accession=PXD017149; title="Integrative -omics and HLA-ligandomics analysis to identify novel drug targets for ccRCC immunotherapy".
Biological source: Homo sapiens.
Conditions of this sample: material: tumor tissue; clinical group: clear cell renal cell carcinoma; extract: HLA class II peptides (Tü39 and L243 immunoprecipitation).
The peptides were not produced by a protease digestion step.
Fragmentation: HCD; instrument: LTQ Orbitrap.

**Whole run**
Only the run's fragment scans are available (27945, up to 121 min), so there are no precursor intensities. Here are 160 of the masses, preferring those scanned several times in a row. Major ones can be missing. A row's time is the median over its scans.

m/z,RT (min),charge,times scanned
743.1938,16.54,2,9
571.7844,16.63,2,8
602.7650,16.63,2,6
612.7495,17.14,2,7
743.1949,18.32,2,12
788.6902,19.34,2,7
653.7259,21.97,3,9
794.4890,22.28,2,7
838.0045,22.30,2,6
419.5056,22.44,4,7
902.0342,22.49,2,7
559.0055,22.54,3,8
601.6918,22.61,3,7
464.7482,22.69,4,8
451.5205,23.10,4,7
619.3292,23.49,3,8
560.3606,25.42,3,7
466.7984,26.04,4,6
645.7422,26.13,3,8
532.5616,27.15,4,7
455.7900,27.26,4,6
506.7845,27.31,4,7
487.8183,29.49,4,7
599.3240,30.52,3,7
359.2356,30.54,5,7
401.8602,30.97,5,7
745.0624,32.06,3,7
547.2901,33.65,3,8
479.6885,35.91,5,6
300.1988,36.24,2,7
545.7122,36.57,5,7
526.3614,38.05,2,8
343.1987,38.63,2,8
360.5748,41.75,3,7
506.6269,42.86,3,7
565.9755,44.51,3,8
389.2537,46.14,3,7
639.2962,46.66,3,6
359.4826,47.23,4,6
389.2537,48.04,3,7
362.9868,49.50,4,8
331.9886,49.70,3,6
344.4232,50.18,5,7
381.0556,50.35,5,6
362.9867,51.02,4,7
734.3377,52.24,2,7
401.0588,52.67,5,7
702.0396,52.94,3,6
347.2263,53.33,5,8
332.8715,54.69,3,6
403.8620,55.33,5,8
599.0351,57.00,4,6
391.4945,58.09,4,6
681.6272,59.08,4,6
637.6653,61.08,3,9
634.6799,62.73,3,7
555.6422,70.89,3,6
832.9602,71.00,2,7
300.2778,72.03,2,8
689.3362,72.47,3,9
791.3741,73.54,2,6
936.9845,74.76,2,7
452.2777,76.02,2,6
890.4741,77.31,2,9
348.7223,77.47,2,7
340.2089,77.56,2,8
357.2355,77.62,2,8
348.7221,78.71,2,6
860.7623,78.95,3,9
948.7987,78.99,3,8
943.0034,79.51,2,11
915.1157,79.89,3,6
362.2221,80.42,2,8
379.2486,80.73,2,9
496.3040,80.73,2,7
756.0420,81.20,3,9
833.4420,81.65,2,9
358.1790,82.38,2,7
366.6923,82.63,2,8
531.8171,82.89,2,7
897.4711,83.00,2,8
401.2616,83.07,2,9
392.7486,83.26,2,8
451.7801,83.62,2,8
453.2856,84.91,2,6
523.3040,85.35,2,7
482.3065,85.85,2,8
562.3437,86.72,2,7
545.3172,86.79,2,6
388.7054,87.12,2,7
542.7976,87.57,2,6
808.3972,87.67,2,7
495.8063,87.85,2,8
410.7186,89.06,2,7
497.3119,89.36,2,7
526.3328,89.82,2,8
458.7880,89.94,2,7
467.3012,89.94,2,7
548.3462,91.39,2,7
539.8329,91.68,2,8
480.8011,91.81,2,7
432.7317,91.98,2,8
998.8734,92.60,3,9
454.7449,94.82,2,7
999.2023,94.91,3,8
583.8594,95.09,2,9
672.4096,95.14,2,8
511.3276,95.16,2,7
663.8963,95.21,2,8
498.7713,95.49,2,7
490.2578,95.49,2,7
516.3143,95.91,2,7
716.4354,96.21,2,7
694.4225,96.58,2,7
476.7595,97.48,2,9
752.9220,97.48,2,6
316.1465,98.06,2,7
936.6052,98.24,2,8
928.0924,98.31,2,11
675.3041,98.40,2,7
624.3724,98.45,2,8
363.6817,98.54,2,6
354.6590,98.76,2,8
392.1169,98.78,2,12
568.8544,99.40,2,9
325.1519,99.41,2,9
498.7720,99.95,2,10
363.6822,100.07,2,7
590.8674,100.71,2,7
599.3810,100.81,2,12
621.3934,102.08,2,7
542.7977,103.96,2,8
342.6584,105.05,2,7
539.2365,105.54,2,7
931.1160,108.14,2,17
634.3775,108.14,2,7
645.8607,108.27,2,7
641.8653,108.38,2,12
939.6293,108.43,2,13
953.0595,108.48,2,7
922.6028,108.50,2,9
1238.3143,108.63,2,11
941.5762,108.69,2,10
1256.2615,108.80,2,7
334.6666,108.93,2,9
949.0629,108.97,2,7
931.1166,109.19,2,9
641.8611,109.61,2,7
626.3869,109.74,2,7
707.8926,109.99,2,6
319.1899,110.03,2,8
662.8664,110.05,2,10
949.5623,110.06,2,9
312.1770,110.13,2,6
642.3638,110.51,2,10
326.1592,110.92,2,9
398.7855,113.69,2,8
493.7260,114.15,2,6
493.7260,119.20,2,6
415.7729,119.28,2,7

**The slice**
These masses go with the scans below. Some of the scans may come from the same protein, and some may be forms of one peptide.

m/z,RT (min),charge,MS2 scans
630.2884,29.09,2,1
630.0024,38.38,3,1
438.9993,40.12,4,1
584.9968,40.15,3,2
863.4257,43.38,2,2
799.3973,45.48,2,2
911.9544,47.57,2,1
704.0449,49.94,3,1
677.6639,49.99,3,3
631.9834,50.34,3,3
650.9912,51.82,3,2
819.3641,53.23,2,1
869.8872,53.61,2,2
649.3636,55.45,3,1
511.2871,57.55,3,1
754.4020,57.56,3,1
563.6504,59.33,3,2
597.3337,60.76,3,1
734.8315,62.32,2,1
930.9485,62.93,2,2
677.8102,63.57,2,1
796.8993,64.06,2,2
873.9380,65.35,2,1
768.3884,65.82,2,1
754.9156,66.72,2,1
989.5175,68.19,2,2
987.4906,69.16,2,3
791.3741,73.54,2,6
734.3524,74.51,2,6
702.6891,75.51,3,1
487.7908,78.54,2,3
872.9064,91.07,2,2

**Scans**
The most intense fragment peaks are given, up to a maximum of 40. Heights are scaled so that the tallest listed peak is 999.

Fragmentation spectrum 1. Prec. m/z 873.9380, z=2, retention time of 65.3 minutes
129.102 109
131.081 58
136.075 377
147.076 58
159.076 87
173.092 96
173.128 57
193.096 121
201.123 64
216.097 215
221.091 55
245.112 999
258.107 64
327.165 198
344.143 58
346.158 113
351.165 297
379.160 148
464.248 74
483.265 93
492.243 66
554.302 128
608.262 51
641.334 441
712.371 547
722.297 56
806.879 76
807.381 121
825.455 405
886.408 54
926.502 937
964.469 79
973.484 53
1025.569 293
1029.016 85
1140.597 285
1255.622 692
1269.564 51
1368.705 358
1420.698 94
Matched peaks:
y2+ +PG: 173.092
y4+ +PG: 327.165
y5+ +R: 483.265
y6+ +A: 554.302
y7+ +S: 641.334
y8+ +A: 712.371
y9+ +L: 825.455
y10+ +T: 926.502
y11+ +V: 1025.569
y12+ +D: 1140.597
y13+ +D: 1255.622
y14+ +L: 1368.705
b2+ +SA: 159.076
b3+ +G: 216.097
b4+ +Y: 379.160
b5+ +L: 492.243
b7+ +DD: 722.297
b14+: 1420.698
a2+: 131.081
a4+: 351.165
a5+: 464.248
internal-VT-CO: 173.128
internal-GY-CO: 193.096
internal-VT: 201.123
internal-GY: 221.091
internal-LDD: 344.143
immonium Y: 136.075
Best candidate: SAGYLDDVTLASARPGPG
Probability: 0.99

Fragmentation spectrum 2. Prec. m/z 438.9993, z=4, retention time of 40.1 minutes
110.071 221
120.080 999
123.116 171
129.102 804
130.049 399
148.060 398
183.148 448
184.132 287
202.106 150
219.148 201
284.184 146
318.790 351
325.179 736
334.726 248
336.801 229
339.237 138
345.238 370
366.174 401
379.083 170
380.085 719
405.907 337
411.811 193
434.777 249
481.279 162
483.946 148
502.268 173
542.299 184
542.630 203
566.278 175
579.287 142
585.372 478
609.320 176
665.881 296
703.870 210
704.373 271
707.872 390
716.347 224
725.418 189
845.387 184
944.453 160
Matched peaks:
y1+ +E: 148.060
y5+: 579.287
y6+ +H: 716.347
y7+ +E: 845.387
y8+ +V: 944.453
y12++: 707.872
y14+++ +PI: 542.299
b3+ +KPI: 339.237
y1-H2O+: 130.049
internal-VEH: 366.174
immonium H: 110.071
immonium F: 120.080
y14+++ 13C: 542.630
Best candidate: KPIKLTQVEHRAGFE
Probability: 0.99

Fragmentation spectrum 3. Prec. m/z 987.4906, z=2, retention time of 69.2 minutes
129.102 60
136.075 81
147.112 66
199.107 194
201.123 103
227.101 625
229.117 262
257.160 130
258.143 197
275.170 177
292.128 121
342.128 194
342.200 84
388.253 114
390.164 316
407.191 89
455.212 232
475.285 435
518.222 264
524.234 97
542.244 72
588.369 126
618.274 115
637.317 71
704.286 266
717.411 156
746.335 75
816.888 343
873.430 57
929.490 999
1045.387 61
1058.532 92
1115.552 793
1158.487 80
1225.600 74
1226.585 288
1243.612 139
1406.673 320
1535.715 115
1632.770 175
Matched peaks:
y1+ +K: 147.112
y2+ +Q: 275.170
y3+ +I: 388.253
y4+ +S: 475.285
y5+ +I: 588.369
y6+ +E: 717.411
y8+ +PD: 929.490
y9+ +E: 1058.532
y10+ +G: 1115.552
y11+ +Q: 1243.612
y12+ +Y: 1406.673
y13+ +E: 1535.715
y14+ +P: 1632.770
y14++: 816.888
y15++ +L: 873.430
b2+ +ID: 229.117
b3+ +L: 342.200
y1-H2O+: 129.102
y2-H2O+: 257.160
y2-NH3+: 258.143
y11-H2O+: 1225.600
y11-NH3+: 1226.585
a2+: 201.123
internal-PE-CO: 199.107
internal-PE: 227.101
internal-YQ: 292.128
internal-EPD: 342.128
internal-PEY: 390.164
internal-DLPE: 455.212
internal-PEYQ: 518.222
internal-PDEIS: 542.244
internal-PEYQGE: 704.286
immonium Y: 136.075
Best candidate: IDLPEYQGEPDEISIQK
Probability: 0.99

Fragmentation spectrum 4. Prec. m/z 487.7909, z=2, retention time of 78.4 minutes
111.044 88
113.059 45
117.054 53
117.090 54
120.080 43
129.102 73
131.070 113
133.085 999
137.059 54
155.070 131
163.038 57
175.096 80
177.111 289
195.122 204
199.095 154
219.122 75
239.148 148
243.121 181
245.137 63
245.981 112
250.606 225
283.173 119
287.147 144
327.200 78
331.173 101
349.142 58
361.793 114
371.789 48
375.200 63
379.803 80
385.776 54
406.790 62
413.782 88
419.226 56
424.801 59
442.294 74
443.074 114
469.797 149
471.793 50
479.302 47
Matched peaks: none made
Best candidate: none found

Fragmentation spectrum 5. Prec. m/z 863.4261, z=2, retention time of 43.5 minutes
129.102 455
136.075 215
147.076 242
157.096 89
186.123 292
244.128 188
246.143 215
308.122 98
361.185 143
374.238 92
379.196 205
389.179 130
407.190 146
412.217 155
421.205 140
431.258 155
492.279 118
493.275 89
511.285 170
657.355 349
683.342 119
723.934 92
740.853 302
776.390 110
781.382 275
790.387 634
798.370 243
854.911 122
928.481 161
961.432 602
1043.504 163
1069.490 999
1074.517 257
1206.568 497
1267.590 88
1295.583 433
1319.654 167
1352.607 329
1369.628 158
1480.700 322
Matched peaks:
y1+ +Q: 147.076
y2+ +V: 246.143
y3+ +K: 374.238
y4+ +G: 431.258
y6+ +PE: 657.355
y8+ +RD: 928.481
y9+ +D: 1043.504
y10+ +Y: 1206.568
y11+ +I: 1319.654
b2+ +VG: 157.096
b3+ +S: 244.128
b4+ +Y: 407.190
b6+ +IY: 683.342
b7+ +D: 798.370
b9+ +RD: 1069.490
b11+ +PE: 1295.583
b12+ +G: 1352.607
b13+ +K: 1480.700
b13++: 740.853
b14++ +V: 790.387
b4-H2O+: 389.179
b14-H2O++: 781.382
a2+: 129.102
a4+: 379.196
a11+: 1267.590
parent-NH3++: 854.911
internal-GK: 186.123
internal-GSY: 308.122
internal-PEGK: 412.217
internal-GSYI: 421.205
internal-PEGKV: 511.285
immonium Y: 136.075
Best candidate: VGSYIYDRDPEGKVQ
Probability: 0.99

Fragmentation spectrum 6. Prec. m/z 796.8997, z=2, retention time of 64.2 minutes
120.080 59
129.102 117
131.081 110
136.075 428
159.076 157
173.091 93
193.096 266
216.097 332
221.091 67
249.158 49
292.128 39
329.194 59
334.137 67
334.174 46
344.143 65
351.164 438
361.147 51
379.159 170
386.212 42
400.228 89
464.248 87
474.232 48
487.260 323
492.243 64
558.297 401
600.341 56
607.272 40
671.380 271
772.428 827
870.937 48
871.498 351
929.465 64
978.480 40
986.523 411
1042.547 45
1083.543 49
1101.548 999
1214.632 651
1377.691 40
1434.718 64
Relative to scan 1, the neutral mass is about 154.08 Da lighter. The peaks in common include scan 1's b2+, b3+, b4+, b5+ and y2+. Shifted by that mass: that scan's y5+ to 329.194 (y3+ here), y6+ to 400.228 (y4+ here), y7+ to 487.260 (y5+ here), y8+ to 558.297 (y6+ here), y9+ to 671.380 (y7+ here).
Matched peaks:
y2+ +PG: 173.091
y3+ +R: 329.194
y4+ +A: 400.228
y5+ +S: 487.260
y6+ +A: 558.297
y7+ +L: 671.380
y8+ +T: 772.428
y9+ +V: 871.498
y10+ +D: 986.523
y11+ +D: 1101.548
y12+ +L: 1214.632
y13+ +Y: 1377.691
y14+ +G: 1434.718
b2+ +SA: 159.076
b3+ +G: 216.097
b4+ +Y: 379.159
b5+ +L: 492.243
b6+ +D: 607.272
y11-H2O+: 1083.543
b4-H2O+: 361.147
b5-H2O+: 474.232
a2+: 131.081
a4+: 351.164
a5+: 464.248
internal-GY-CO: 193.096
internal-GY: 221.091
internal-AGY: 292.128
internal-GYL: 334.174
internal-LDD: 344.143
internal-ASAR: 386.212
immonium Y: 136.075
Best candidate: SAGYLDDVTLASARPG
Probability: 0.99

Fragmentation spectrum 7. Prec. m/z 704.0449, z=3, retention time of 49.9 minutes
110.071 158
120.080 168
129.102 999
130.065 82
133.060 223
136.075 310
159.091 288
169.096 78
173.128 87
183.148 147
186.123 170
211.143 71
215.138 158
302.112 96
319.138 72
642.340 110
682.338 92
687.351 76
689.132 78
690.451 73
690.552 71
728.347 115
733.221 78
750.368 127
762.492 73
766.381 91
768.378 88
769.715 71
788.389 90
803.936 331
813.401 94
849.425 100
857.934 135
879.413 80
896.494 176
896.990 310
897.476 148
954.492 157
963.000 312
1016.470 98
Matched peaks:
y1+ +N: 133.060
y2+ +W: 319.138
y7+: 879.413
y8+ +H: 1016.470
y14++: 857.934
y16++ +PI: 963.000
y16+++: 642.340
b2+ +GK: 186.123
b16++: 896.494
y2-NH3+: 302.112
y14-NH3++: 849.425
y16-NH3++: 954.492
b2-NH3+: 169.096
immonium H: 110.071
immonium F: 120.080
immonium W: 159.091
b16++ 13C: 896.990
Best candidate: GKPIKLTQVEHRAGFEWN
Probability: 0.90

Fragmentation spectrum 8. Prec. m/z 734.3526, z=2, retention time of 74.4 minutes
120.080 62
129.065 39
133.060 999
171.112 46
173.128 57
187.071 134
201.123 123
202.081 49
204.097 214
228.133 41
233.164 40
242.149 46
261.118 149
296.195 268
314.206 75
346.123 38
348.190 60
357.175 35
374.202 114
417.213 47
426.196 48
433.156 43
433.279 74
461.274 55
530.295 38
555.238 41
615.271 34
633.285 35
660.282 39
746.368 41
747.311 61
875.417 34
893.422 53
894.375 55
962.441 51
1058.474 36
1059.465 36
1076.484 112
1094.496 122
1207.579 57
Matched peaks:
y1+ +N: 133.060
y2+ +A: 204.097
y3+ +G: 261.118
y4+ +L: 374.202
b2+ +LS: 201.123
b3+ +L: 314.206
b4+ +F: 461.274
b8+: 893.422
b10+ +SN: 1094.496
b11+ +L: 1207.579
y2-NH3+: 187.071
y4-NH3+: 357.175
b3-H2O+: 296.195
b5-H2O+: 530.295
b7-H2O+: 746.368
b8-H2O+: 875.417
b9-H2O+: 962.441
b10-H2O+: 1076.484
a2+: 173.128
a4+: 433.279
internal-GA: 129.065
internal-LG: 171.112
internal-SN: 202.081
internal-NL: 228.133
internal-LGA: 242.149
internal-SEE: 346.123
internal-SLF: 348.190
internal-SSEE: 433.156
immonium F: 120.080
Best candidate: LSLFSSEESNLGAN
Probability: 0.99

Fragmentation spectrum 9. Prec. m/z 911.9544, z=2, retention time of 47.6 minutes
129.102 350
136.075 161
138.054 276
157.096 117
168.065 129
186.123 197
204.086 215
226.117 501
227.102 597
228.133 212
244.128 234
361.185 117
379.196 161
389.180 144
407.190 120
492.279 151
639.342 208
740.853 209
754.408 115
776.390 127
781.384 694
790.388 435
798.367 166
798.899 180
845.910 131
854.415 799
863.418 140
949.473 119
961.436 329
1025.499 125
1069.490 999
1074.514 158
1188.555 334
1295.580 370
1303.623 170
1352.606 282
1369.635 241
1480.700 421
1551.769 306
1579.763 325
Compared with scan 5, the neutral mass is about 97.06 Da heavier. Recurring here: that scan's b4+, b7+, b9+, b11+, b12+, b13+, b13++ and b14++. Shifted by that mass: scan 5's y6+ to 754.408 (y7+ here), y10+ to 1303.623 (y11+ here).
Matched peaks:
y7+: 754.408
y11+: 1303.623
b2+ +VG: 157.096
b3+ +S: 244.128
b4+ +Y: 407.190
b7+ +IYD: 798.367
b9+ +RD: 1069.490
b11+ +PE: 1295.580
b12+ +G: 1352.606
b13+ +K: 1480.700
b13++: 740.853
b14+ +V: 1579.763
b14++: 790.388
b15++ +Q: 854.415
y2-NH3+: 227.102
y6-H2O+: 639.342
b3-H2O+: 226.117
b4-H2O+: 389.180
b14-H2O++: 781.384
b15-NH3++: 845.910
a2+: 129.102
a4+: 379.196
a14+: 1551.769
internal-GK: 186.123
internal-VQ: 228.133
immonium Y: 136.075
Best candidate: VGSYIYDRDPEGKVQP
Probability: 0.99

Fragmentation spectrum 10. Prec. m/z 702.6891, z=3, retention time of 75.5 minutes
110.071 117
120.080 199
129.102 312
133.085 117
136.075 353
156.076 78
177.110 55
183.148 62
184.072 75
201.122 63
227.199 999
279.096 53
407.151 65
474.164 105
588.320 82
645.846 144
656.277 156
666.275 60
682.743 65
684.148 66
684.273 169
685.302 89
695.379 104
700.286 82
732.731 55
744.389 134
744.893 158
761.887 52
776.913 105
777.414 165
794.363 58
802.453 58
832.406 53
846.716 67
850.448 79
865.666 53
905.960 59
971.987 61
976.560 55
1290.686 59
Matched peaks:
y1+ +H: 156.076
y4+ +YRL: 588.320
y7+ +FLK: 976.560
y10+ +ANE: 1290.686
y10++: 645.846
y11++ +V: 695.379
y12++ +Y: 776.913
y13++ +F: 850.448
y15++ +DQ: 971.987
b2+ +YD: 279.096
b3+ +Q: 407.151
y14-NH3++: 905.960
immonium H: 110.071
immonium F: 120.080
immonium Y: 136.075
y12++ 13C: 777.414
Best candidate: YDQFYVANEFLKYRLH
Probability: 0.99

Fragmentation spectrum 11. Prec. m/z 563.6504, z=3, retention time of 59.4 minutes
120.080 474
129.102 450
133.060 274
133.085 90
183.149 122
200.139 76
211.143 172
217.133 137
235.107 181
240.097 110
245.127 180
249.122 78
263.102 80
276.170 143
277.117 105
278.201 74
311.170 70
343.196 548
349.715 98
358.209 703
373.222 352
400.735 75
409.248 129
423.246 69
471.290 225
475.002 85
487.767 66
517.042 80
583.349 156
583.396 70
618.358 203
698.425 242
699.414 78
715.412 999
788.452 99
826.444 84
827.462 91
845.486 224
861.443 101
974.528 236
Matched peaks:
y1+ +N: 133.060
y3+ +PI: 343.196
y4+ +K: 471.290
y5+ +F: 618.358
y6+ +P: 715.412
y6++: 358.209
b2++ +KK: 129.102
b5+ +VNI: 583.396
b6+ +D: 698.425
b6++: 349.715
b7+ +F: 845.486
b7++: 423.246
b8+ +E: 974.528
b8++: 487.767
y7-H2O+: 826.444
internal-PI-CO: 183.149
internal-PI: 211.143
internal-PF-CO: 217.133
internal-DF-CO: 235.107
internal-PF: 245.127
internal-FE-CO: 249.122
internal-DF: 263.102
internal-FK: 276.170
internal-FE: 277.117
internal-PFK: 373.222
immonium F: 120.080
Best candidate: KKVNIDFEPFKPIN
Probability: 0.99

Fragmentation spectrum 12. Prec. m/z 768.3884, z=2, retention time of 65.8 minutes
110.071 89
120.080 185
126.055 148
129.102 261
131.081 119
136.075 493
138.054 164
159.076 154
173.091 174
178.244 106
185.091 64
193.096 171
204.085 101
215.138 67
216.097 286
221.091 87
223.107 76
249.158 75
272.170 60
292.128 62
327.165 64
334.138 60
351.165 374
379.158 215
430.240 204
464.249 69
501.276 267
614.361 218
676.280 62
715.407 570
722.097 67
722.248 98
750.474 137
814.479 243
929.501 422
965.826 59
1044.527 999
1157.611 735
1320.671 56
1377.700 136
Against scan 6, this peptide measures about 57.02 Da lighter. Recurring here: scan 6's b2+, b3+ and b4+. Moved by the same mass: scan 6's y3+ to 272.170 (y2+ here), y5+ to 430.240 (y4+ here), y6+ to 501.276 (y5+ here), y7+ to 614.361 (y6+ here), y8+ to 715.407 (y7+ here).
Matched peaks:
y2+ +RP: 272.170
y4+ +SA: 430.240
y5+ +A: 501.276
y6+ +L: 614.361
y7+ +T: 715.407
y8+ +V: 814.479
y9+ +D: 929.501
y10+ +D: 1044.527
y11+ +L: 1157.611
y12+ +Y: 1320.671
y13+ +G: 1377.700
b2+ +SA: 159.076
b3+ +G: 216.097
b4+ +Y: 379.158
a2+: 131.081
a4+: 351.165
internal-GY-CO: 193.096
internal-TL: 215.138
internal-GY: 221.091
internal-AGY: 292.128
immonium Y: 136.075
Best candidate: SAGYLDDVTLASARP
Probability: 0.99

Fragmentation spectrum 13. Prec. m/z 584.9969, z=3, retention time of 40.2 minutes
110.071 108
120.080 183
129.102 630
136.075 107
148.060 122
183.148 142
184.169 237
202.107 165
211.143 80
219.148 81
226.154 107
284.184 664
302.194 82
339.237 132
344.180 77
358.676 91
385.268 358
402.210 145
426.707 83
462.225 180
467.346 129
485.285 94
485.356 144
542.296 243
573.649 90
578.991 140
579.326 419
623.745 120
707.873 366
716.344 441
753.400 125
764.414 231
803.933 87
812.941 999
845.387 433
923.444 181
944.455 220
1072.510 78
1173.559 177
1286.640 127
The same neutral mass as scan 2, in a different charge state and at about the same time. Shared peaks include scan 2's b3+, y1+, y6+, y7+, y8+, y12++ and y14+++.
Matched peaks:
y1+ +E: 148.060
y6+: 716.344
y6++: 358.676
y7+ +E: 845.387
y8+ +V: 944.455
y9+ +Q: 1072.510
y10+ +T: 1173.559
y11+ +L: 1286.640
y12++ +K: 707.873
y13++ +I: 764.414
y14++ +P: 812.941
y14+++: 542.296
b2+ +KP: 226.154
b3+ +I: 339.237
y14-H2O++: 803.933
parent-H2O+++: 578.991
internal-PI-CO: 183.148
internal-PI: 211.143
immonium H: 110.071
immonium F: 120.080
Best candidate: KPIKLTQVEHRAGFE
Probability: 0.99

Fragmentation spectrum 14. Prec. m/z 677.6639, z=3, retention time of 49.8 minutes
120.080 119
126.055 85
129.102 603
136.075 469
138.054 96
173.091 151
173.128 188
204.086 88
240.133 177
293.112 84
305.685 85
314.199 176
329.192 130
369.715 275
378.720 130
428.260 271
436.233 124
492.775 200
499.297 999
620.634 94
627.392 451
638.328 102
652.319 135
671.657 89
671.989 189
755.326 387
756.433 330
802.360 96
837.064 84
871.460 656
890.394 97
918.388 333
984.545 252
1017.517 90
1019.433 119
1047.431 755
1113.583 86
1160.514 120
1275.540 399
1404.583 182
Matched peaks:
y2+ +PG: 173.091
y3+ +R: 329.192
y4+ +V: 428.260
y5+ +A: 499.297
y6+ +K: 627.392
y6++: 314.199
y7+ +E: 756.433
y7++: 378.720
y8+ +D: 871.460
y8++: 436.233
y9+ +L: 984.545
y9++: 492.775
y10+ +E: 1113.583
b5+: 652.319
b6+ +C: 755.326
b7+ +Y: 918.388
b8+ +E: 1047.431
b9+ +L: 1160.514
b10+ +D: 1275.540
b11+ +E: 1404.583
b13++ +KA: 802.360
y6-NH3++: 305.685
y7-H2O++: 369.715
a7+: 890.394
a8+: 1019.433
parent-H2O+++: 671.657
parent-NH3+++: 671.989
internal-YE: 293.112
immonium F: 120.080
immonium Y: 136.075
Best candidate: FRGQYCYELDEKAVRPG
Probability: 0.99

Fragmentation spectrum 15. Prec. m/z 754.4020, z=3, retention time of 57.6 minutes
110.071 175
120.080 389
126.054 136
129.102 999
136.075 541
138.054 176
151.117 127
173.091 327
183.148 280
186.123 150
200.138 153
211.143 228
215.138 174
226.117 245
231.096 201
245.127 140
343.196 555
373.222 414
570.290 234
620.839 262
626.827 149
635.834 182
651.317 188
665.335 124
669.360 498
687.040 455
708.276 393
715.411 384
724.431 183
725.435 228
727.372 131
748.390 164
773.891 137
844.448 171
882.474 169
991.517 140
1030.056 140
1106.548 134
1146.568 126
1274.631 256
Against scan 11, the neutral mass is about 572.25 Da heavier. Recurring here: that scan's y3+ and y6+. Shifted by that mass, divided by the ion's charge: scan 11's b6++ to 635.834 (b11++ here), b8++ to 773.891 (b13++ here).
Matched peaks:
y3+ +PIN: 343.196
y6+ +PFK: 715.411
y7+ +E: 844.448
y8+ +F: 991.517
y9+ +D: 1106.548
b11++: 635.834
b13++ +FE: 773.891
b11-H2O++: 626.827
a2+: 231.096
parent-H2O+++: 748.390
internal-PFK: 373.222
immonium F: 120.080
Best candidate: EEGKEKKVNIDFEPFKPIN
Probability: 0.90

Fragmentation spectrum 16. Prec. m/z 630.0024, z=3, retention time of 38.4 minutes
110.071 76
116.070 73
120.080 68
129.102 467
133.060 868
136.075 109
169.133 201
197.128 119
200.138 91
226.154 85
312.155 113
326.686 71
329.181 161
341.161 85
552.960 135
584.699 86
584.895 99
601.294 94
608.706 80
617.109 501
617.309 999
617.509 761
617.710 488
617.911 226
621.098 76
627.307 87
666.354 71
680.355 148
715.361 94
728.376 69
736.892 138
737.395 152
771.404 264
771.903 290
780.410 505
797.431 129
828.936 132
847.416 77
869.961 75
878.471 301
Matched peaks:
y1+ +N: 133.060
y3+ +PV: 329.181
b11++: 680.355
b12++ +L: 736.892
b13++ +S: 780.410
b14++ +P: 828.936
b15++ +V: 878.471
y3-NH3+: 312.155
b12-NH3++: 728.376
b13-H2O++: 771.404
b13-NH3++: 771.903
b15-NH3++: 869.961
immonium F: 120.080
b12++ 13C: 737.395
Best candidate: KDQQFKKDQNVLSPVN
Probability: 0.90

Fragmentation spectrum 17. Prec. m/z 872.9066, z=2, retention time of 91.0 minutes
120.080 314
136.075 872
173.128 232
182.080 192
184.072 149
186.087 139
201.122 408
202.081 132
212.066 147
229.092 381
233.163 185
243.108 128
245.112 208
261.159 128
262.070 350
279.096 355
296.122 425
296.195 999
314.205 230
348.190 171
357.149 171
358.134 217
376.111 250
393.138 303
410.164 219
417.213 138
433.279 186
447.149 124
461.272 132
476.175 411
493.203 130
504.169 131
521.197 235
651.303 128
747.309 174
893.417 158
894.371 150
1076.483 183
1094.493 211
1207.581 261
Compared with scan 8, the neutral mass is about 277.11 Da heavier. Shared peaks include that scan's b2+, b3+, b4+, b8+, b10+ and b11+. Shifted by that mass: scan 8's y1+ to 410.164 (y3+ here), y4+ to 651.303 (y6+ here).
Matched peaks:
y1+ +Y: 182.080
y2+ +N: 296.122
y3+ +N: 410.164
y6+ +LGA: 651.303
b2+ +LS: 201.122
b3+ +L: 314.205
b4+ +F: 461.272
b8+: 893.417
b10+ +SN: 1094.493
b11+ +L: 1207.581
y2-NH3+: 279.096
y3-NH3+: 393.138
y5-NH3+: 521.197
b3-H2O+: 296.195
b10-H2O+: 1076.483
a2+: 173.128
a4+: 433.279
internal-SN-H2O: 184.072
internal-AN: 186.087
internal-SN: 202.081
internal-NN: 229.092
internal-LF-CO: 233.163
internal-GAN: 243.108
internal-LF: 261.159
internal-SLF: 348.190
internal-GANN: 357.149
immonium F: 120.080
immonium Y: 136.075
Best candidate: LSLFSSEESNLGANNY
Probability: 0.99

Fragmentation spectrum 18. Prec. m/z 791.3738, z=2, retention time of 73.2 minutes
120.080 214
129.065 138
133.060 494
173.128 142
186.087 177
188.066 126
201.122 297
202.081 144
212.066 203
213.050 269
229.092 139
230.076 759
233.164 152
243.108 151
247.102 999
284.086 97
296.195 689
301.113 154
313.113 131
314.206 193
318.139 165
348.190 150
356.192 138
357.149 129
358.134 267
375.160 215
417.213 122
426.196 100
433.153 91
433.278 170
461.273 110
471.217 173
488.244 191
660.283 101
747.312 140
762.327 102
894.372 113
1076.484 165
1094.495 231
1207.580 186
Compared with scan 8, this peptide measures about 114.04 Da heavier. The peaks in common include that scan's b2+, b3+, b4+, b10+, b11+ and y1+. Moved by the same mass: scan 8's y2+ to 318.139 (y3+ here), y3+ to 375.160 (y4+ here), y4+ to 488.244 (y5+ here).
Matched peaks:
y1+ +N: 133.060
y2+ +N: 247.102
y3+ +A: 318.139
y4+ +G: 375.160
y5+ +L: 488.244
b2+ +LS: 201.122
b3+ +L: 314.206
b4+ +F: 461.273
b10+: 1094.495
b11+ +L: 1207.580
y2-H2O+: 229.092
y2-NH3+: 230.076
y3-NH3+: 301.113
y4-H2O+: 357.149
y4-NH3+: 358.134
y5-NH3+: 471.217
b3-H2O+: 296.195
b10-H2O+: 1076.484
a2+: 173.128
a4+: 433.278
internal-GA: 129.065
internal-AN: 186.087
internal-SN: 202.081
internal-GAN: 243.108
internal-SLF: 348.190
internal-NLGA: 356.192
internal-SSEE: 433.153
immonium F: 120.080
Best candidate: LSLFSSEESNLGANN
Probability: 0.99

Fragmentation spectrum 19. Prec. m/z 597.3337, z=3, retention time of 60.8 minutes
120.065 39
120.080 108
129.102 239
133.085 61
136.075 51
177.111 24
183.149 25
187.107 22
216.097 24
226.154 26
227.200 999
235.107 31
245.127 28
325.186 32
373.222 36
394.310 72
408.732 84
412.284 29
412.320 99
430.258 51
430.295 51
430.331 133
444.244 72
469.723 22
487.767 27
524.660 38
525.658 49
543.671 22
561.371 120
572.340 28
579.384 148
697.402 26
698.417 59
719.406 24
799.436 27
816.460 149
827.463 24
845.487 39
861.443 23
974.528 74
Against scan 11, the neutral mass is about 101.05 Da heavier. The peaks in common include scan 11's b2++, b6+, b7+, b8+ and b8++. Moved by the same mass, divided by the ion's charge: scan 11's y3+ to 444.244 (y4+ here), y4+ to 572.340 (y5+ here), y5+ to 719.406 (y6+ here), y6+ to 816.460 (y7+ here), y6++ to 408.732 (y7++ here).
Matched peaks:
y1+ +T: 120.065
y4+ +PIN: 444.244
y5+ +K: 572.340
y6+ +F: 719.406
y7+ +P: 816.460
y7++: 408.732
b2++ +KK: 129.102
b6+: 698.417
b7+ +F: 845.487
b8+ +E: 974.528
b8++: 487.767
y2-H2O+: 216.097
y7-NH3+: 799.436
internal-PIN: 325.186
internal-PFK: 373.222
internal-PFKPIN: 697.402
immonium F: 120.080
Best candidate: KKVNIDFEPFKPINT
Probability: 0.99

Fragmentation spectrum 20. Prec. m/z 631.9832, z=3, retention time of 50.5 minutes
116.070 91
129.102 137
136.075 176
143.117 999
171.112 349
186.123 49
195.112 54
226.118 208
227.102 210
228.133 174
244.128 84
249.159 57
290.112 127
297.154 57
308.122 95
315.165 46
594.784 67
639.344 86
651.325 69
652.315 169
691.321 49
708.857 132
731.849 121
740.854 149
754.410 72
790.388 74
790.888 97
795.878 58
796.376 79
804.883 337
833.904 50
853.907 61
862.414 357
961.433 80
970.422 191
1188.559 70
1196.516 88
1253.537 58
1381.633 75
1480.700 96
Against scan 9, the neutral mass is about 71.03 Da heavier. Recurring here: that scan's y7+. Moved by the same mass: scan 9's b2+ to 228.133 (b3+ here), b3+ to 315.165 (b4+ here).
Matched peaks:
y1+ +P: 116.070
y2+ +Q: 244.128
y7+: 754.410
y11++: 652.315
y12++ +I: 708.857
y13++ +Y: 790.388
y14++ +S: 833.904
y15++ +G: 862.414
b2+ +AV: 171.112
b3+ +G: 228.133
b4+ +S: 315.165
y2-H2O+: 226.118
y2-NH3+: 227.102
y6-H2O+: 639.344
y15-NH3++: 853.907
b4-H2O+: 297.154
a2+: 143.117
internal-GK: 186.123
internal-GSY-H2O: 290.112
internal-GSY: 308.122
immonium Y: 136.075
y13++ 13C: 790.888
Best candidate: AVGSYIYDRDPEGKVQP
Probability: 0.99

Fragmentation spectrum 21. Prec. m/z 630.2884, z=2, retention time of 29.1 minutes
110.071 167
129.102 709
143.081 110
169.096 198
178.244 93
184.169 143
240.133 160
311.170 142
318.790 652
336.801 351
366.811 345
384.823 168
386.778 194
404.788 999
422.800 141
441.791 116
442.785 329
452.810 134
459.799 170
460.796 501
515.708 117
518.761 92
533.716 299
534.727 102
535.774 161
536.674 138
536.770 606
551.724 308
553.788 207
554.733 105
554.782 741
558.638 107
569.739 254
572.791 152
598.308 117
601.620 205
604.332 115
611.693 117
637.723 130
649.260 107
Matched peaks:
y6+: 649.260
b2+ +AA: 143.081
b4+ +AP: 311.170
Best candidate: AAAPAAASGPNQM[Oxidation]S
Probability: 0.60

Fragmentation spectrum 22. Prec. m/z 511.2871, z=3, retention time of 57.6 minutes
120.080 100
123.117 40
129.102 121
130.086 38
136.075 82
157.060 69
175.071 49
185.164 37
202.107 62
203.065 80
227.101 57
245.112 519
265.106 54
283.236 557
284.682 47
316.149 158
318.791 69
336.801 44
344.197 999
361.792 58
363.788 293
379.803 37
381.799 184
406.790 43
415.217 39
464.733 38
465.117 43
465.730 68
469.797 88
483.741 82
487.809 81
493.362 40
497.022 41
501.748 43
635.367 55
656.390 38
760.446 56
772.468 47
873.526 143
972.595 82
Matched peaks:
y2+ +PE: 245.112
b2+ +SD: 203.065
b3+ +L: 316.149
b4+ +V: 415.217
y2-H2O+: 227.101
y12-H2O++: 656.390
b12-H2O++: 635.367
a2+: 175.071
immonium F: 120.080
Best candidate: SDLVIRAKFVGTPE
Probability: 0.90

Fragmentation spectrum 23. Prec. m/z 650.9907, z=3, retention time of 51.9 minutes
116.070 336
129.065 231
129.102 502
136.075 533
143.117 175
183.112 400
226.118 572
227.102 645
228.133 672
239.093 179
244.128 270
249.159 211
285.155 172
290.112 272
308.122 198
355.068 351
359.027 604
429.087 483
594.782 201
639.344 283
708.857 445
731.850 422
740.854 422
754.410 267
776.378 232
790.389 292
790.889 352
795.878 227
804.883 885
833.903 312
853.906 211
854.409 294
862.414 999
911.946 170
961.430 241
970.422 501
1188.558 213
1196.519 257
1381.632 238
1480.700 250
Relative to scan 20, the neutral mass is about 57.02 Da heavier. Recurring here: that scan's y1+, y2+, y7+, y12++, y13++, y14++ and y15++. Moved by the same mass: that scan's b2+ to 228.133 (b3+ here), b3+ to 285.155 (b4+ here).
Matched peaks:
y1+ +P: 116.070
y2+ +Q: 244.128
y7+: 754.410
y12++: 708.857
y13++ +Y: 790.389
y14++ +S: 833.903
y15++ +G: 862.414
y16++ +V: 911.946
b2+ +GA: 129.065
b3+ +V: 228.133
b4+ +G: 285.155
b15++: 804.883
b16++ +V: 854.409
y2-H2O+: 226.118
y2-NH3+: 227.102
y6-H2O+: 639.344
y15-NH3++: 853.906
b15-H2O++: 795.878
internal-GSY-H2O: 290.112
internal-GSY: 308.122
immonium Y: 136.075
y13++ 13C: 790.889
Best candidate: GAVGSYIYDRDPEGKVQP
Probability: 0.99

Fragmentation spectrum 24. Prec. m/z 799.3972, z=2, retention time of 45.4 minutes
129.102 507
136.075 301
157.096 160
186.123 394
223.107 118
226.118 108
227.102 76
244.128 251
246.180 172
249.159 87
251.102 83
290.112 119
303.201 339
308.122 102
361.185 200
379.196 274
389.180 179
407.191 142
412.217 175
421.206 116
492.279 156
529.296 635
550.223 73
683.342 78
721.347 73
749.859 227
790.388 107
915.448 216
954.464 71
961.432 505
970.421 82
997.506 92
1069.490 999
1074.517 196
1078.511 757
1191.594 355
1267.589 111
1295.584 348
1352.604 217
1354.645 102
Compared with scan 5, this peptide measures about 128.06 Da lighter. Recurring here: that scan's b2+, b3+, b4+, b6+, b9+, b11+ and b12+. Shifted by that mass: that scan's y3+ to 246.180 (y2+ here), y4+ to 303.201 (y3+ here), y6+ to 529.296 (y5+ here), y9+ to 915.448 (y8+ here), y10+ to 1078.511 (y9+ here).
Matched peaks:
y2+ +KV: 246.180
y3+ +G: 303.201
y5+ +PE: 529.296
y8+ +DRD: 915.448
y9+ +Y: 1078.511
y10+ +I: 1191.594
y11+ +Y: 1354.645
y12++ +S: 721.347
y13++ +G: 749.859
b2+ +VG: 157.096
b3+ +S: 244.128
b4+ +Y: 407.191
b6+ +IY: 683.342
b8+ +DR: 954.464
b9+ +D: 1069.490
b11+ +PE: 1295.584
b12+ +G: 1352.604
b3-H2O+: 226.118
b4-H2O+: 389.180
a2+: 129.102
a4+: 379.196
a11+: 1267.589
parent-H2O++: 790.388
internal-GK: 186.123
internal-SY-CO: 223.107
internal-PE: 227.102
internal-SY: 251.102
internal-GSY-H2O: 290.112
internal-GSY: 308.122
internal-PEGK: 412.217
internal-GSYI: 421.206
internal-YDRD: 550.223
immonium Y: 136.075
Best candidate: VGSYIYDRDPEGKV
Probability: 0.99

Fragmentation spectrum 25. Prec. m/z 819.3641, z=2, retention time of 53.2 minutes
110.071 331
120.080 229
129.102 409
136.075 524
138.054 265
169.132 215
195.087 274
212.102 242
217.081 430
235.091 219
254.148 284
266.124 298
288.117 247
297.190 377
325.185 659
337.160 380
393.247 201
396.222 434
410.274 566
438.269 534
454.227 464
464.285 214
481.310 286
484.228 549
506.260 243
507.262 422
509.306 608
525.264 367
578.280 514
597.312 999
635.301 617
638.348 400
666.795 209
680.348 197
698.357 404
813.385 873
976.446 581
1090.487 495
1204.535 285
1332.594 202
Matched peaks:
y2+ +DT: 235.091
b2+ +HG: 195.087
b3+ +A: 266.124
b4+ +A: 337.160
b5+ +F: 484.228
b6+ +L: 597.312
b7+ +T: 698.357
b8+ +D: 813.385
b9+ +Y: 976.446
b10+ +N: 1090.487
b11+ +N: 1204.535
b12+ +Q: 1332.594
b12++: 666.795
y2-H2O+: 217.081
y3-H2O+: 288.117
b7-H2O+: 680.348
immonium H: 110.071
immonium F: 120.080
immonium Y: 136.075
Best candidate: HGAAFLTDYNNQADT
Probability: 0.99

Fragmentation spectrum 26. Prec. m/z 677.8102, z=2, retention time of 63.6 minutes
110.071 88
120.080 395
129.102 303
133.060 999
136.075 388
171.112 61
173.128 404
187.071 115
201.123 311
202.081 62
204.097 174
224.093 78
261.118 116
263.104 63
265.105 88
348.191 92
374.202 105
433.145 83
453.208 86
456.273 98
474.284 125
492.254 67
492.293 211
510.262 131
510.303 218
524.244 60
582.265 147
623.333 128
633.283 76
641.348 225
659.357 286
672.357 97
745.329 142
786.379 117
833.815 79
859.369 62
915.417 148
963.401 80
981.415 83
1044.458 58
Compared with scan 8, the neutral mass is about 113.08 Da lighter. The peaks in common include scan 8's y1+, y2+, y3+ and y4+. Moved by the same mass: that scan's b3+ to 201.123 (b2+ here), b4+ to 348.191 (b3+ here), b10+ to 981.415 (b9+ here).
Matched peaks:
y1+ +N: 133.060
y2+ +A: 204.097
y3+ +G: 261.118
y4+ +L: 374.202
b2+ +SL: 201.123
b3+ +F: 348.191
b9+: 981.415
y2-NH3+: 187.071
b6-H2O+: 633.283
b9-H2O+: 963.401
a2+: 173.128
internal-LG: 171.112
internal-SN: 202.081
immonium F: 120.080
Best candidate: SLFSSEESNLGAN
Probability: 0.99

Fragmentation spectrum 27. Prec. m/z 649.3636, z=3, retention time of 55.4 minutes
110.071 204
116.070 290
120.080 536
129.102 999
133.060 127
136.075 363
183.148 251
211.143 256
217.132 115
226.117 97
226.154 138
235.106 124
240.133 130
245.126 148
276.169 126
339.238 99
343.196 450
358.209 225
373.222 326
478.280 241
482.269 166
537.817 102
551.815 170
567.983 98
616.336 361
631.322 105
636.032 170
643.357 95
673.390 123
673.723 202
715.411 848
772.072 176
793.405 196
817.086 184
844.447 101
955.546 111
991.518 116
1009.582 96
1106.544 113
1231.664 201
Compared with scan 11, this peptide measures about 257.14 Da heavier. The peaks in common include scan 11's y1+, y3+, y6+ and y6++. Moved by the same mass, divided by the ion's charge: scan 11's b6+ to 955.546 (b8+ here), b6++ to 478.280 (b8++ here), b7++ to 551.815 (b9++ here), b8+ to 1231.664 (b10+ here), b8++ to 616.336 (b10++ here).
Matched peaks:
y1+ +N: 133.060
y3+ +PI: 343.196
y6+ +PFK: 715.411
y6++: 358.209
y7+ +E: 844.447
y8+ +F: 991.518
y9+ +D: 1106.544
b8+: 955.546
b8++: 478.280
b9++ +F: 551.815
b10+ +E: 1231.664
b10++: 616.336
b2-H2O+: 240.133
parent-H2O+++: 643.357
internal-PI-CO: 183.148
internal-PI: 211.143
internal-PF-CO: 217.132
internal-KP: 226.154
internal-PF: 245.126
internal-FK: 276.169
internal-KPI: 339.238
internal-PFK: 373.222
immonium F: 120.080
Best candidate: KEKKVNIDFEPFKPIN
Probability: 0.90

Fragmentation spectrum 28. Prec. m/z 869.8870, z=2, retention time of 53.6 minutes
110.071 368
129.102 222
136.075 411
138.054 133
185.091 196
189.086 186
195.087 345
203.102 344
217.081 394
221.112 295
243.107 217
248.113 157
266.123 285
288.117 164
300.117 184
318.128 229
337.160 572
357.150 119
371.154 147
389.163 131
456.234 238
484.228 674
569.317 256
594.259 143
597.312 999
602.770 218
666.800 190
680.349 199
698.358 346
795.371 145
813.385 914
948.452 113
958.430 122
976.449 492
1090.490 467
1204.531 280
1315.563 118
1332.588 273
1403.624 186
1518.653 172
Compared with scan 25, this peptide measures about 101.05 Da heavier. Shared peaks include scan 25's b6+, b7+, b8+, b9+, b10+, b11+, b12+ and b12++.
Matched peaks:
y2+ +TT: 221.112
b2+ +HG: 195.087
b3+ +A: 266.123
b4+ +A: 337.160
b5+ +F: 484.228
b6+ +L: 597.312
b7+ +T: 698.358
b8+ +D: 813.385
b9+ +Y: 976.449
b10+ +N: 1090.490
b11+ +N: 1204.531
b11++: 602.770
b12+ +Q: 1332.588
b12++: 666.800
b13+ +A: 1403.624
b14+ +D: 1518.653
y2-H2O+: 203.102
y3-H2O+: 318.128
y4-H2O+: 389.163
b3-H2O+: 248.113
b7-H2O+: 680.349
b8-H2O+: 795.371
b9-H2O+: 958.430
b11-NH3++: 594.259
b12-NH3+: 1315.563
a5+: 456.234
a6+: 569.317
a9+: 948.452
internal-TD-CO: 189.086
internal-TD: 217.081
internal-NQ: 243.107
internal-ADT: 288.117
internal-NNQ: 357.150
immonium H: 110.071
immonium Y: 136.075
Best candidate: HGAAFLTDYNNQADTT
Probability: 0.99

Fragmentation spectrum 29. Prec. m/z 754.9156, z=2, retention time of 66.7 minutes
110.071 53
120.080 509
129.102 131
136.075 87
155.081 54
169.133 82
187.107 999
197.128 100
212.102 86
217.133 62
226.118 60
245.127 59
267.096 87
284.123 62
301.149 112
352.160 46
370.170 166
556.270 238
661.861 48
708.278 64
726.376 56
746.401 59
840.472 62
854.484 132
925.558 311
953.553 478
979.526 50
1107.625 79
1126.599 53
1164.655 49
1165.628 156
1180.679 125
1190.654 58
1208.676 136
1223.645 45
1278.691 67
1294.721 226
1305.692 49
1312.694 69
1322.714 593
Matched peaks:
y2+ +PA: 187.107
y3+ +N: 301.149
y6+ +PGT: 556.270
y12+: 1165.628
y13+ +F: 1312.694
b2+ +VP: 197.128
b8+: 840.472
b9+ +L: 953.553
b11+ +PG: 1107.625
b12+ +T: 1208.676
b13+ +N: 1322.714
b13++: 661.861
y3-NH3+: 284.123
b12-H2O+: 1190.654
b13-NH3+: 1305.692
a2+: 169.133
a9+: 925.558
a12+: 1180.679
a13+: 1294.721
parent-NH3++: 746.401
internal-PG: 155.081
internal-NP: 212.102
internal-PF-CO: 217.133
internal-PF: 245.127
internal-PGTN: 370.170
immonium F: 120.080
Best candidate: VPFPRVGSLPGTNPA
Probability: 0.99

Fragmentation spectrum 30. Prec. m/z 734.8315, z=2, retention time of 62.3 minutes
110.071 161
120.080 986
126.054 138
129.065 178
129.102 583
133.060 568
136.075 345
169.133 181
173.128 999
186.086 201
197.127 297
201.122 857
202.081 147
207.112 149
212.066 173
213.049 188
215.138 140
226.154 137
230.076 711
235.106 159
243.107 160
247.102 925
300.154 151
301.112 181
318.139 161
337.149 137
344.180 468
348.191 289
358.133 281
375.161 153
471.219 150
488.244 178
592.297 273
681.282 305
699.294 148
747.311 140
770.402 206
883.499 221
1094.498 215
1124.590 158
Relative to scan 18, the neutral mass is about 113.08 Da lighter. Shared peaks include that scan's y1+, y2+, y3+, y4+ and y5+. Shifted by that mass: that scan's b3+ to 201.122 (b2+ here), b4+ to 348.191 (b3+ here), b11+ to 1094.498 (b10+ here).
Matched peaks:
y1+ +N: 133.060
y2+ +N: 247.102
y3+ +A: 318.139
y4+ +G: 375.161
y5+ +L: 488.244
b2+ +SL: 201.122
b3+ +F: 348.191
b10+: 1094.498
y2-NH3+: 230.076
y3-NH3+: 301.112
y4-NH3+: 358.133
y5-NH3+: 471.219
a2+: 173.128
internal-GA: 129.065
internal-AN: 186.086
internal-SN: 202.081
internal-FS-CO: 207.112
internal-FS: 235.106
internal-GAN: 243.107
immonium F: 120.080
Best candidate: SLFSSEESNLGANN
Probability: 0.99

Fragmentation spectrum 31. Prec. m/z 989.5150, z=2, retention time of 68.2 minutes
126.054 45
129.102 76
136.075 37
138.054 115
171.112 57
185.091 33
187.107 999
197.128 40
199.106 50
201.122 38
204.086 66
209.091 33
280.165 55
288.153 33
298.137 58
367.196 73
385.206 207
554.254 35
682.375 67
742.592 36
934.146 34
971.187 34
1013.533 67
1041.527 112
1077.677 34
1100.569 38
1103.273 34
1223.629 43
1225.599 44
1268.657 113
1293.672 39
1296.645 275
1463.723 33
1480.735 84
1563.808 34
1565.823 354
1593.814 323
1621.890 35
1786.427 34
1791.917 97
Matched peaks:
y2+ +PA: 187.107
y3+ +T: 288.153
y4+ +P: 385.206
y7+ +PSI: 682.375
y13+: 1293.672
b9+: 1041.527
b11+ +PS: 1225.599
b12+ +A: 1296.645
b14+ +PS: 1480.735
b15+ +I: 1593.814
b17+ +PT: 1791.917
y4-H2O+: 367.196
b5-H2O+: 554.254
a2+: 201.122
a9+: 1013.533
a12+: 1268.657
a15+: 1565.823
internal-PT-CO: 171.112
internal-PS: 185.091
internal-PT: 199.106
Best candidate: DLQQSIAREPSAPSIPTPA
Probability: 0.90

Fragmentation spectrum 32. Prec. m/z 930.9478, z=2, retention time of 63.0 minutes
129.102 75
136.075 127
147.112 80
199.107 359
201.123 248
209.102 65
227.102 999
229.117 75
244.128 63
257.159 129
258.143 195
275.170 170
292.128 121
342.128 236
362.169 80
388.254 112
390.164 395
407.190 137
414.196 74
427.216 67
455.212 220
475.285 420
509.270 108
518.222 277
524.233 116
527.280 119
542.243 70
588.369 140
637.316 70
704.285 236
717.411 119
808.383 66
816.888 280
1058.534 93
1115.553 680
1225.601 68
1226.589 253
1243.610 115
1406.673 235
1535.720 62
Relative to scan 3, this peptide measures about 113.09 Da lighter. The peaks in common include scan 3's y5+, y6+, y9+, y10+, y11+, y12+, y13+ and y14++. Shifted by that mass: scan 3's b3+ to 229.117 (b2+ here).
Matched peaks:
y1+ +K: 147.112
y2+ +Q: 275.170
y3+ +I: 388.254
y4+ +S: 475.285
y5+ +I: 588.369
y6+ +E: 717.411
y9+ +EPD: 1058.534
y10+ +G: 1115.553
y11+ +Q: 1243.610
y12+ +Y: 1406.673
y13+ +E: 1535.720
y14++ +P: 816.888
b2+ +DL: 229.117
b4+ +PE: 455.212
y1-H2O+: 129.102
y2-H2O+: 257.159
y2-NH3+: 258.143
y11-H2O+: 1225.601
y11-NH3+: 1226.589
a2+: 201.123
a4+: 427.216
internal-PE-CO: 199.107
internal-PE: 227.102
internal-YQ: 292.128
internal-EPD: 342.128
internal-PEY: 390.164
internal-PEYQ: 518.222
internal-PDEIS: 542.243
internal-PEYQGE: 704.285
immonium Y: 136.075
Best candidate: DLPEYQGEPDEISIQK
Probability: 0.99

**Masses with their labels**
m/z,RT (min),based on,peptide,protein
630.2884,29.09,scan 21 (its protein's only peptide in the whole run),AAAPAAASGPNQM[Oxidation]S (uncertain),"ATP5F1D, if the peptide is right (rests on one peptide)"
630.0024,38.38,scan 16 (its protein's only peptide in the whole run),KDQQFKKDQNVLSPVN,SRGAP2 (or a close relative) (rests on one peptide)
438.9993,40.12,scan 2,KPIKLTQVEHRAGFE,SERPINF1
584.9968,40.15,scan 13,KPIKLTQVEHRAGFE,SERPINF1
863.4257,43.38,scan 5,VGSYIYDRDPEGKVQ,CRIP2
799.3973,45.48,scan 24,VGSYIYDRDPEGKV,CRIP2
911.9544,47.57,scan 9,VGSYIYDRDPEGKVQP,CRIP2
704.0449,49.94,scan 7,GKPIKLTQVEHRAGFEWN,SERPINF1
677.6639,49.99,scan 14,FRGQYCYELDEKAVRPG,VTN
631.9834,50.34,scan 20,AVGSYIYDRDPEGKVQP,CRIP2
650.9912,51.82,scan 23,GAVGSYIYDRDPEGKVQP,CRIP2
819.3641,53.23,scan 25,HGAAFLTDYNNQADT,LAMC1
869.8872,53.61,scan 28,HGAAFLTDYNNQADTT,LAMC1
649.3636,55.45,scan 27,KEKKVNIDFEPFKPIN,ETF1
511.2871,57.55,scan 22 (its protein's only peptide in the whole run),SDLVIRAKFVGTPE,TIMP1 (rests on one peptide)
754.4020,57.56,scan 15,EEGKEKKVNIDFEPFKPIN,ETF1
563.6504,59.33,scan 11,KKVNIDFEPFKPIN,ETF1
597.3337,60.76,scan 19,KKVNIDFEPFKPINT,ETF1
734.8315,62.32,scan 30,SLFSSEESNLGANN,VTN
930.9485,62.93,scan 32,DLPEYQGEPDEISIQK,ITPA
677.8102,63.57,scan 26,SLFSSEESNLGAN,VTN
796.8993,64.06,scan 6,SAGYLDDVTLASARPG,LAMC1
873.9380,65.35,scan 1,SAGYLDDVTLASARPGPG,LAMC1
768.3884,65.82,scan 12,SAGYLDDVTLASARP,LAMC1
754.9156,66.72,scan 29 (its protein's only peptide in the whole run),VPFPRVGSLPGTNPA,DERPC (rests on one peptide)
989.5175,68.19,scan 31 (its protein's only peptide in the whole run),DLQQSIAREPSAPSIPTPA,PDCD6IP (rests on one peptide)
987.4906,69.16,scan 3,IDLPEYQGEPDEISIQK,ITPA
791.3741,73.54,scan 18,LSLFSSEESNLGANN,VTN
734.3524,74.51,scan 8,LSLFSSEESNLGAN,VTN
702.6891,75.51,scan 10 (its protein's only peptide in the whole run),YDQFYVANEFLKYRLH,FGL2 (rests on one peptide)
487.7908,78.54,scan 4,unlabelled,-
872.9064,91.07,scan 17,LSLFSSEESNLGANNY,VTN

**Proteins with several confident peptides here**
- Scans 1, 6, 12, 25 and 28: 5 peptides of Laminin subunit gamma-1 (LAMC1, P11047). These scans cover residues 101-116 and 664-681 of its 1609 residues.
- Scans 2, 7 and 13: 2 peptides of Pigment epithelium-derived factor (SERPINF1, P36955). These scans cover residues 348-365 of its 418 residues.
- Scans 3 and 32: 2 peptides of Inosine triphosphate pyrophosphatase (ITPA, Q9BY32). These scans cover residues 40-56 of its 194 residues.
- Scans 5, 9, 20, 23 and 24: 5 peptides of Cysteine-rich protein 2 (CRIP2, P52943). These scans cover residues 191-208 of its 208 residues.
- Scans 8, 14, 17, 18, 26 and 30: 6 peptides of Vitronectin (VTN, P04004). These scans cover residues 175-191 and 402-417 of its 478 residues.
- Scans 11, 15, 19 and 27: 4 peptides of Eukaryotic peptide chain release factor subunit 1 (ETF1, P62495). These scans cover residues 103-122 of its 437 residues.